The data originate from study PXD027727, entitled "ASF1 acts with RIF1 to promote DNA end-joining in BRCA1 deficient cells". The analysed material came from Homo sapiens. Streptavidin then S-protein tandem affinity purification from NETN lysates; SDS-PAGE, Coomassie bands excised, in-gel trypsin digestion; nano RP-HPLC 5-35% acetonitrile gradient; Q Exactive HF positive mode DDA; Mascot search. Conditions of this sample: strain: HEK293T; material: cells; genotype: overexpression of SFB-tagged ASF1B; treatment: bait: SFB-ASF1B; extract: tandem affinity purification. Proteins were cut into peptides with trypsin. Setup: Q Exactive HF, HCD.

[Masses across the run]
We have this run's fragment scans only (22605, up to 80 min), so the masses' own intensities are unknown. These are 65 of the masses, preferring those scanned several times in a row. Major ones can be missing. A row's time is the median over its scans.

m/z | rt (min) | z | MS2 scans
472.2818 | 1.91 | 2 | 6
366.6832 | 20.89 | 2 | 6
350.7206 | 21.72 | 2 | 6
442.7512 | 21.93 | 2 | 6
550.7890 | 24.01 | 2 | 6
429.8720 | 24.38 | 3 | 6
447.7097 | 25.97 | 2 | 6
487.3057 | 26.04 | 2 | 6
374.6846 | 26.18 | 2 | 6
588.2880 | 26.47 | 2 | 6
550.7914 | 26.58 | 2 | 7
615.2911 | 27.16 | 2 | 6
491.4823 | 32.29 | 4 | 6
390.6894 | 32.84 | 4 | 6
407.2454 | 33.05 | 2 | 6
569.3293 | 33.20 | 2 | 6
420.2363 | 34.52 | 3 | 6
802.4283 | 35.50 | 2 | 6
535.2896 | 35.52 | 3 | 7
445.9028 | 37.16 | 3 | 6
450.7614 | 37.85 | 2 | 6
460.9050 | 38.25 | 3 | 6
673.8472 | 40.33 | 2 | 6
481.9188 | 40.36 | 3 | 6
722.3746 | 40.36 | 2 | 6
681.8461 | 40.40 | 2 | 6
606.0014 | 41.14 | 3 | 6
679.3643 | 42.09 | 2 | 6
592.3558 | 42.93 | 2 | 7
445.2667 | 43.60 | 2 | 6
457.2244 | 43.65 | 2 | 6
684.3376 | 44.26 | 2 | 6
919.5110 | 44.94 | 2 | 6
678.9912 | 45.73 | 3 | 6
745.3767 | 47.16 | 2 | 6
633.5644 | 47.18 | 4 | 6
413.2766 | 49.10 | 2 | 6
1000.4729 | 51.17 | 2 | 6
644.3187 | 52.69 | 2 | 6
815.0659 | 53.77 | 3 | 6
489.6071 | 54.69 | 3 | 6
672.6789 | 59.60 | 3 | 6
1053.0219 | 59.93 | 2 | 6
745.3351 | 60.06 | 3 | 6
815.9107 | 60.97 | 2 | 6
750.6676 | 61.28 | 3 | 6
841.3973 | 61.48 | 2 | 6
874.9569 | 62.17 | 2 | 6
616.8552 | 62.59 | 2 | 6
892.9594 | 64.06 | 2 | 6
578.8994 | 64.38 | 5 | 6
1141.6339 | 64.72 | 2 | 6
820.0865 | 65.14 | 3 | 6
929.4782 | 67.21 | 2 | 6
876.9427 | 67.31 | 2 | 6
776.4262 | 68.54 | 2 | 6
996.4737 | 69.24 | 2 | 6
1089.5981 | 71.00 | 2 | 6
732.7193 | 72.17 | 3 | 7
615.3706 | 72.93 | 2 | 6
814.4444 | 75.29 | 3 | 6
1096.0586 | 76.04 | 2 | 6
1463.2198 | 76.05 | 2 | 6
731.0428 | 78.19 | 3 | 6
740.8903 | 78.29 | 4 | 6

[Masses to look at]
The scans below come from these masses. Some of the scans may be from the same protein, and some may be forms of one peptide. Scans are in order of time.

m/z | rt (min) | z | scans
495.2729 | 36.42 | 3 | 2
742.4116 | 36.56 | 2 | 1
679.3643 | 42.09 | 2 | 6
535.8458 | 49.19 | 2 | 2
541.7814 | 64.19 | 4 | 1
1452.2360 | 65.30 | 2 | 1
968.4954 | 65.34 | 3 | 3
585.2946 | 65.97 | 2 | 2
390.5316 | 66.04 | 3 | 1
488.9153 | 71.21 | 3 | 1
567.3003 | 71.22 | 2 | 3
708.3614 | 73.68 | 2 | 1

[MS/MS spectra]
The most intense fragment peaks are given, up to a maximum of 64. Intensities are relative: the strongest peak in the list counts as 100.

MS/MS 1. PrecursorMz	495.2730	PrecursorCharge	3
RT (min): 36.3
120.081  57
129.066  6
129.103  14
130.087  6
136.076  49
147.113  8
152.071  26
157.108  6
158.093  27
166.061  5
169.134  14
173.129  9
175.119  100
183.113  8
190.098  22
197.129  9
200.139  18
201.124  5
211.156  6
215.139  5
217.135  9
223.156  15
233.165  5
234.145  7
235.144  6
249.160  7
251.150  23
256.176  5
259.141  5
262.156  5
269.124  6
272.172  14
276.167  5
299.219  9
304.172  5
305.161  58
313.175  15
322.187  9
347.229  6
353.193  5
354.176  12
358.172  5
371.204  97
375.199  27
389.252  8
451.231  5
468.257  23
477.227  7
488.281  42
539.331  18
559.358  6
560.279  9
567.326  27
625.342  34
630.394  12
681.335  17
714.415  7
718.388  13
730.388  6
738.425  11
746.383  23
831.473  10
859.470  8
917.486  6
What each peak is: nothing assigned
Possible sequences: not identified

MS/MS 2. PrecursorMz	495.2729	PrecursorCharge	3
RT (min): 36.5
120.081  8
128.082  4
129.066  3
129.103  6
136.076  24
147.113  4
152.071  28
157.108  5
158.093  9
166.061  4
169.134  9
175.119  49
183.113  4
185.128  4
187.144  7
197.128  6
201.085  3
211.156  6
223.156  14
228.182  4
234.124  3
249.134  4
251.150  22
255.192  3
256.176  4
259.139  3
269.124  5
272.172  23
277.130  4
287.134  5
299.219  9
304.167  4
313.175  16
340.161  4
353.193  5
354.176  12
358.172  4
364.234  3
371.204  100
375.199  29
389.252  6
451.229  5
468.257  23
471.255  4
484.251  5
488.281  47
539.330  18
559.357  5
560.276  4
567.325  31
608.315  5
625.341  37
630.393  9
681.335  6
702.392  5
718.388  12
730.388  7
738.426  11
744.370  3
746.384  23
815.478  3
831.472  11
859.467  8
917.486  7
What each peak is: nothing assigned
Possible sequences: none found

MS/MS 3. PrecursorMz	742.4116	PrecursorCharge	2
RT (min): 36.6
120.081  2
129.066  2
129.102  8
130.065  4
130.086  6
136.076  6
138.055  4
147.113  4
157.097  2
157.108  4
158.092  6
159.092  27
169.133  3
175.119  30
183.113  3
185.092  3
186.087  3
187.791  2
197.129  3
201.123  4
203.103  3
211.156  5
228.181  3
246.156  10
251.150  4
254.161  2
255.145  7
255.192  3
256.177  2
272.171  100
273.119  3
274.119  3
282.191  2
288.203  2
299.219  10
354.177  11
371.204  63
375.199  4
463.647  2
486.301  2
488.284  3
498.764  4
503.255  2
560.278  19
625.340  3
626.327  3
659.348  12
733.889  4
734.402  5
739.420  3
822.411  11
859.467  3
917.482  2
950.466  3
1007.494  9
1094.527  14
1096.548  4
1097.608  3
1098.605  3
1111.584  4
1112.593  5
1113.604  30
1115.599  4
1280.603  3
What each peak is: 371.204 b3, 1113.604 y9, 175.119 y1, 354.177 b3-NH3, 136.076 Imm-Y, 158.092 y1-NH3, 733.889 precursor-NH3++, 157.108 y1-H2O, 498.764 b8++, 375.199 y3, 859.467 b7, 625.340 y5, 488.284 y4, 626.327 internal-P[+15.9949]VYIH, 228.181 a2, 256.177 b2
Possible sequences: {"RVDP[+15.9949]VYIHLAER": 0.30, "another sequence or form": 0.70}

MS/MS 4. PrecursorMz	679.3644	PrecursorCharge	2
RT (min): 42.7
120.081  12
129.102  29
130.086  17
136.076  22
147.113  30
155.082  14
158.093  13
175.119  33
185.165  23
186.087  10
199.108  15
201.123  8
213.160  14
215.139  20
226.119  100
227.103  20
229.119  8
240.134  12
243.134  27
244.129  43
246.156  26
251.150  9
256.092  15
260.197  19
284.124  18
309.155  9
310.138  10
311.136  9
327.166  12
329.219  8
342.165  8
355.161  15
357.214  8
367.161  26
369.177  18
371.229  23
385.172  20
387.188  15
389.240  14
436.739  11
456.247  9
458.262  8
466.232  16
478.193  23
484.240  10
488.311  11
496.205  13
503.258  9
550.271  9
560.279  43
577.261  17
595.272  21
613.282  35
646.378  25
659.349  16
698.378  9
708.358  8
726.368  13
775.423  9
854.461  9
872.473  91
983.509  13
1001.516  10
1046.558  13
What each peak is: 226.119 b3-H2O, 872.473 y8, 244.129 b3, 613.282 internal-PEGTVE, 147.113 y1, 129.102 y1-H2O, 646.378 y6, 371.229 y3-H2O, 385.172 internal-PEGT, 260.197 y2, 284.124 internal-PEG, 130.086 y1-NH3, 387.188 internal-EGTV, 389.240 y3, 983.509 y9-H2O, 436.739 y8++, 488.311 y4, 1001.516 y9, 484.240 internal-PEGTV, 775.423 y7, 854.461 y8-H2O, 329.219 a4, 357.214 b4
Possible sequences: {"GSVLEPEGTVEIK": 0.99}

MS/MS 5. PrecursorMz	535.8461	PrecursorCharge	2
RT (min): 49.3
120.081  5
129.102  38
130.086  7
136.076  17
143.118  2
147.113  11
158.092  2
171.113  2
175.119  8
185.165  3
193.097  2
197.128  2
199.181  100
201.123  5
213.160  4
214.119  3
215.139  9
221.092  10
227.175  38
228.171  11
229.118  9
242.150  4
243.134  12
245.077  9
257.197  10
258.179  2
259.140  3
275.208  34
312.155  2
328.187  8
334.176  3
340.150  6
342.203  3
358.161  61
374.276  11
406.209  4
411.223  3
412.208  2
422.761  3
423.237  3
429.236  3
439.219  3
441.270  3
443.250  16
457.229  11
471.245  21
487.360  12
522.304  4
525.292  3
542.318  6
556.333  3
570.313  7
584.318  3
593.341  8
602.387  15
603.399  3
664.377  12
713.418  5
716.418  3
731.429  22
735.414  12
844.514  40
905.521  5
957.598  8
What each peak is: 199.181 a2, 358.161 internal-LED, 844.514 y7, 129.102 y1-H2O, 227.175 b2, 275.208 y2, 731.429 y6, 471.245 internal-LLED, 602.387 y5, 487.360 y4, 243.134 internal-LE, 457.229 internal-EDLV, 374.276 y3, 147.113 y1, 228.171 internal-VK, 257.197 y2-H2O, 229.118 internal-DL, 245.077 internal-ED, 215.139 internal-LE-CO, 957.598 y8, 328.187 internal-DLV, 130.086 y1-NH3, 340.150 internal-LED-H2O, 713.418 y6-H2O, 201.123 internal-DL-CO, 213.160 internal-LV, 422.761 y7++, 185.165 internal-LV-CO, 258.179 y2-NH3
Possible sequences: {"LLLEDLVKK": 0.99}

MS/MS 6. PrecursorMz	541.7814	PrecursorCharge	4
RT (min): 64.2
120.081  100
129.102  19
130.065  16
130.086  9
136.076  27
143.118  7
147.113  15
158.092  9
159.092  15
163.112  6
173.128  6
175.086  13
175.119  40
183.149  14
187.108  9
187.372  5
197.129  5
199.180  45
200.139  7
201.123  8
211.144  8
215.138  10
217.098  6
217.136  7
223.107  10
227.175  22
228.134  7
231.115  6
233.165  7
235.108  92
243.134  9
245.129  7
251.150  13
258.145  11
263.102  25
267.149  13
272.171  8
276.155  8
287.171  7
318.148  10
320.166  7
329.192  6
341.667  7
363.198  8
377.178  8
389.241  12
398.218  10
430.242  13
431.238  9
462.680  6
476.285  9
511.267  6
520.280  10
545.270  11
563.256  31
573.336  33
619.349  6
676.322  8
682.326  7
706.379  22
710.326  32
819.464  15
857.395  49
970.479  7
What each peak is: 120.081 Imm-F, 175.119 y1, 136.076 Imm-Y, 183.149 a2, 430.242 y4, 545.270 y5, 158.092 y1-NH3, 211.144 b2, 320.166 b5++, 341.667 y6++, 682.326 y6, 329.192 y3, 511.267 b4
Possible sequences: {"PIYHQVAVQFADLHDTPGR": 0.90}

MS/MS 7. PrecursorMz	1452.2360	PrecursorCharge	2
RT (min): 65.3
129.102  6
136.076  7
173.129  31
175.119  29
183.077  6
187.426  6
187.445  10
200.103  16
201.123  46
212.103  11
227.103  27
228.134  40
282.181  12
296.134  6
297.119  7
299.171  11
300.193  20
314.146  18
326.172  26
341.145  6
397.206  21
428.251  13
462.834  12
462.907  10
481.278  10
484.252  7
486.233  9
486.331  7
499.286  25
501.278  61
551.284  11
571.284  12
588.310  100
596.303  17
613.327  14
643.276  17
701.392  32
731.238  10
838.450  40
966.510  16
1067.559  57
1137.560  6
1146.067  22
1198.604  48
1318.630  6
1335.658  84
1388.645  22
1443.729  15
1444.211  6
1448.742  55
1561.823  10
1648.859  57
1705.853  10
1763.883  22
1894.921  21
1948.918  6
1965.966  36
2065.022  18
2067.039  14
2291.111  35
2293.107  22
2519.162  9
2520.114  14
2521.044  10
What each peak is: 588.310 y5, 1335.658 y11, 501.278 y4, 1067.559 y9, 1648.859 y14, 1448.742 y12, 1198.604 y10, 201.123 b2, 838.450 y7, 228.134 internal-VQ, 1965.966 y17, 2291.111 y20, 701.392 y6, 173.129 a2, 175.119 y1, 227.103 internal-PE, 326.172 internal-PEV, 499.286 b5, 1763.883 y15, 1146.067 y20++, 1894.921 y16, 397.206 internal-PEVA, 300.193 b3, 314.146 internal-QAN, 2065.022 y18, 643.276 internal-PEVAMD, 596.303 b6-NH3, 200.103 internal-QA, 966.510 y8, 1443.729 precursor-NH3++, 613.327 b6, 428.251 b4, 571.284 y5-NH3, 282.181 b3-H2O, 212.103 internal-NP, 299.171 internal-VQA, 481.278 b5-H2O, 1561.823 y13, 1705.853 b16, 484.252 y4-NH3, 1318.630 y11-NH3, 1948.918 y17-NH3, 341.145 internal-NPE, 1137.560 y20-NH3++
Possible sequences: {"SLVQANPEVAMDSIIHMTQHISPTQR": 0.99}

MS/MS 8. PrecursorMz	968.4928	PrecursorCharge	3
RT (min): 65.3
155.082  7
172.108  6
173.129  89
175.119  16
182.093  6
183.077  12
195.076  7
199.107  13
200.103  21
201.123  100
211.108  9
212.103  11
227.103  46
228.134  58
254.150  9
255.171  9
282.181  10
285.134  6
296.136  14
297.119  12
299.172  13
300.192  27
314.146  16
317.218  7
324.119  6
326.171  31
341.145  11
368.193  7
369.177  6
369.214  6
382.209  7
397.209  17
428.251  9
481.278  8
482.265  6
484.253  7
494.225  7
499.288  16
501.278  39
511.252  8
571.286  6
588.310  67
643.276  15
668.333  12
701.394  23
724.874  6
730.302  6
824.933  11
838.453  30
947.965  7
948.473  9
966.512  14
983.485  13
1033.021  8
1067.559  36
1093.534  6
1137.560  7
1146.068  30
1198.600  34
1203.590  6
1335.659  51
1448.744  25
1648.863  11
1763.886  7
Same neutral mass as scan 7, at another charge and at about the same time. Shared peaks include that scan's y8, y9, y10, y11, y12, y14, y15 and y20++.
What each peak is: 201.123 b2, 173.129 a2, 588.310 y5, 228.134 internal-VQ, 1335.659 y11, 227.103 internal-PE, 501.278 y4, 1067.559 y9, 1198.600 y10, 326.171 internal-PEV, 838.453 y7, 1146.068 y20++, 300.192 b3, 1448.744 y12, 701.394 y6, 200.103 internal-QA, 397.209 internal-PEVA, 314.146 internal-QAN, 499.288 b5, 175.119 y1, 643.276 internal-PEVAMD, 966.512 y8, 199.107 internal-PT, 983.485 y17++, 299.172 internal-VQA, 668.333 y11++, 341.145 internal-NPE, 824.933 y14++, 1648.863 y14, 212.103 internal-NP, 282.181 b3-H2O, 428.251 b4, 948.473 y16++ isotope, 481.278 b5-H2O, 1033.021 y18++, 484.253 y4-NH3, 1137.560 y20-NH3++, 947.965 y16++, 1763.886 y15, 571.286 y5-NH3, 482.265 b5-NH3, 724.874 y12++, 172.108 internal-QA-CO
Possible sequences: {"SLVQANPEVAMDSIIHMTQHISPTQR": 0.99}

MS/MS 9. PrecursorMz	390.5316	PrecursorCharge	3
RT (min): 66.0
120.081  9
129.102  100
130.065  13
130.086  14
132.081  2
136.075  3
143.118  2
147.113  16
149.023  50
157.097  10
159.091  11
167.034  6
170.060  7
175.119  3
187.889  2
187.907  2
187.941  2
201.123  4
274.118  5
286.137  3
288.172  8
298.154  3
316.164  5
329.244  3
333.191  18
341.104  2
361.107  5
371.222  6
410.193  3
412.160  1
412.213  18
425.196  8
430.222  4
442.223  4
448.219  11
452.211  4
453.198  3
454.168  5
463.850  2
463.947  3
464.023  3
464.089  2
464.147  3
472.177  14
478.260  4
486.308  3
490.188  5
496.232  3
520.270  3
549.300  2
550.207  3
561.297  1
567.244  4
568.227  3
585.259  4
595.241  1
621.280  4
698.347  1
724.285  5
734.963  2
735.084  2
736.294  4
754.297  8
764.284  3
What each peak is: 129.102 a2, 333.191 y2, 147.113 y1, 472.177 y3, 130.086 y1-NH3, 159.091 Imm-W, 157.097 b2, 316.164 y2-NH3, 454.168 y3-H2O, 585.259 y4, 201.123 internal-IS, 698.347 y5
Possible sequences: {"GVISDILDWK and an aluminium ion in place of three protons (+23.958 Da), position not fixed by the fragments": 0.90}

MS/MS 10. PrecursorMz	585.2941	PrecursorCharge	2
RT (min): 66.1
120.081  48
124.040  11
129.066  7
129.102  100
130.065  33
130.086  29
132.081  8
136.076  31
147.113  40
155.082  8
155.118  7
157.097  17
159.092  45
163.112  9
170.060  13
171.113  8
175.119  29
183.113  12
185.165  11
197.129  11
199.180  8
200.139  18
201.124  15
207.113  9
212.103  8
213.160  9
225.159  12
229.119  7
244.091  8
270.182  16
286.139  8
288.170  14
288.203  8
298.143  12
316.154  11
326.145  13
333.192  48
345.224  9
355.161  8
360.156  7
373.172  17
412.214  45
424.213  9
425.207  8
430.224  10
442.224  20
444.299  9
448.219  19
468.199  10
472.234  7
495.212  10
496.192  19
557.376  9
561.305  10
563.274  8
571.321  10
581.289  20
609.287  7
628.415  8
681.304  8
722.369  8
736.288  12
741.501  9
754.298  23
Same neutral mass as scan 9, in a different charge state and at about the same time. A modification may sit on another residue here, which would move the fragments between the two sites. The peaks in common include that scan's b2, y1 and y2.
What each peak is: 129.102 a2, 333.192 y2, 159.092 Imm-W, 147.113 y1, 130.086 y1-NH3, 581.289 a6, 496.192 b5, 448.219 y3, 157.097 b2, 270.182 b3, 561.305 y4, 722.369 b7, 609.287 b6
Possible sequences: {"GVISDILDWK plus an aluminium ion in place of three protons (+23.958 Da), site not determined": 0.90}

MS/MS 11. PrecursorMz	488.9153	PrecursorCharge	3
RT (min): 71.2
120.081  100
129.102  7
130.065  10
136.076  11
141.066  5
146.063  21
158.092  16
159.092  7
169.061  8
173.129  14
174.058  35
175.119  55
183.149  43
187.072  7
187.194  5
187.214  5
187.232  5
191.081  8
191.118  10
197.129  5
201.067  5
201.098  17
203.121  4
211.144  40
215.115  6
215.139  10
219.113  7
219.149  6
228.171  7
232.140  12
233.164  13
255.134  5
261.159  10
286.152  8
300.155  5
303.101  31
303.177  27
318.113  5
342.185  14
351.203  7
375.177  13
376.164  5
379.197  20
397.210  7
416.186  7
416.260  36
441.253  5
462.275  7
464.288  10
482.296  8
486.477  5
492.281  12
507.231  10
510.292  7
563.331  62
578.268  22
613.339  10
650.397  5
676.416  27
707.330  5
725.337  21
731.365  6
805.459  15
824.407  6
What each peak is: 120.081 Imm-F, 175.119 y1, 578.268 y4, 725.337 y5, 379.197 b4-H2O, 158.092 y1-NH3, 342.185 internal-PLM, 375.177 y2-H2O, 492.281 b5-H2O, 507.231 y3, 169.061 b2-H2O, 482.296 a5, 159.092 Imm-W, 510.292 b5, 187.072 b2, 397.210 b4, 824.407 y6, 441.253 internal-PLMV, 376.164 y2-NH3, 300.155 b3
Possible sequences: {"EGLPLMVFANW[+31.9898]R": 0.90}

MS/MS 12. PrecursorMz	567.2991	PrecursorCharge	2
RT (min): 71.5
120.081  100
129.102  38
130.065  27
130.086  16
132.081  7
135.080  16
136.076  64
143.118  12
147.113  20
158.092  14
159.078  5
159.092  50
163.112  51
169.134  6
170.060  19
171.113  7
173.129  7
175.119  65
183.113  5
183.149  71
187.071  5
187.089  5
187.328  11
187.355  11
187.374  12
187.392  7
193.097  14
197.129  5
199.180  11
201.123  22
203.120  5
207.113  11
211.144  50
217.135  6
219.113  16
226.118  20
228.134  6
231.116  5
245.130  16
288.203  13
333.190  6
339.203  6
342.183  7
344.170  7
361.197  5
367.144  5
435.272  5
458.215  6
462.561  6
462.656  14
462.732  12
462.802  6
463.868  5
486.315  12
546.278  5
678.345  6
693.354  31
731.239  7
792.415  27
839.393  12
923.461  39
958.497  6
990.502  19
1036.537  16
What each peak is: 120.081 Imm-F, 183.149 a2, 175.119 y1, 159.092 Imm-W, 211.144 b2, 923.461 y7, 693.354 y5, 792.415 y6, 245.130 internal-LM, 219.113 internal-FA, 1036.537 y8, 158.092 y1-NH3, 344.170 y2-NH3, 342.183 b3, 217.135 internal-LM-CO, 458.215 y3-NH3, 546.278 y4, 203.120 internal-MV-CO, 231.116 internal-MV, 361.197 y2
Possible sequences: {"PLMVFANWR": 0.99}

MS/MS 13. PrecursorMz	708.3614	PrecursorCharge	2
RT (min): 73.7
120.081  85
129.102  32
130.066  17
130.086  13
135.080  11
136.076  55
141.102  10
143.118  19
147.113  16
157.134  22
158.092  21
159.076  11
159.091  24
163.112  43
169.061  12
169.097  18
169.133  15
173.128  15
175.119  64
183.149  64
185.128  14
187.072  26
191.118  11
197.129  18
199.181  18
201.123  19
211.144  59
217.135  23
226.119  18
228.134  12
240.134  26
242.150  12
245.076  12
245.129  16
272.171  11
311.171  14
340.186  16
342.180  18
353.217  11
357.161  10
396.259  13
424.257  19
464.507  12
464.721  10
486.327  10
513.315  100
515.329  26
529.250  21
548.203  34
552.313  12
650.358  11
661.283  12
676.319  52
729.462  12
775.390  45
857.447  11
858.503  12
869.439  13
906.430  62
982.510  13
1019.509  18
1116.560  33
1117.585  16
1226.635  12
Relative to scan 11, this peptide measures about 49.02 Da lighter. Recurring here: scan 11's b2 and y1. Shifted by that mass: that scan's y4 to 529.250, y5 to 676.319, y6 to 775.390.
What each peak is: 120.081 Imm-F, 175.119 y1, 906.430 y7, 676.319 y5, 775.390 y6, 1116.560 y9, 187.072 b2, 159.091 Imm-W, 529.250 y4, 158.092 y1-NH3, 1019.509 y8, 169.061 b2-H2O, 159.076 a2
Possible sequences: {"EGLPLMVFAN[-17.0265]WR": 0.70, "another sequence or form": 0.30}

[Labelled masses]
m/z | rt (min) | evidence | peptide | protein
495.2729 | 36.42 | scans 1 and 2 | no label | -
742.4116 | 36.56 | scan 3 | RVDP[+15.9949]VYIHLAER (only a guess) | ACACA, if the peptide is right
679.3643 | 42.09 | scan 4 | GSVLEPEGTVEIK | ACACA
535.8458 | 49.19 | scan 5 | LLLEDLVKK | ACACA
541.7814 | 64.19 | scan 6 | PIYHQVAVQFADLHDTPGR | ACACA
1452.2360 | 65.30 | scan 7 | SLVQANPEVAMDSIIHMTQHISPTQR | ACACA
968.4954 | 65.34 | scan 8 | SLVQANPEVAMDSIIHMTQHISPTQR | ACACA
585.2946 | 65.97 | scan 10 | GVISDILDWK, carrying an aluminium ion in place of three protons (+23.958 Da) at an undetermined site | ACACA
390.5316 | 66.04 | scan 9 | GVISDILDWK plus an aluminium ion in place of three protons (+23.958 Da), site not determined | ACACA
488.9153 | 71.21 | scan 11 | EGLPLMVFANW[+31.9898]R | ACACA
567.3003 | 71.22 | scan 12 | PLMVFANWR | ACACA
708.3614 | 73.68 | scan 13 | EGLPLMVFAN[-17.0265]WR (uncertain) | ACACA, if the peptide is right

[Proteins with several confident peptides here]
- Scans 4, 5, 6, 7, 8, 9, 10, 11 and 12: 7 peptides of Acetyl-CoA carboxylase 1 (ACACA, Q13085). These scans cover residues 2036-2047, 2115-2127, 2177-2195, 2200-2209, 2222-2230 and 2306-2331 of its 2346 residues. Scans 3 and 13 may belong here too.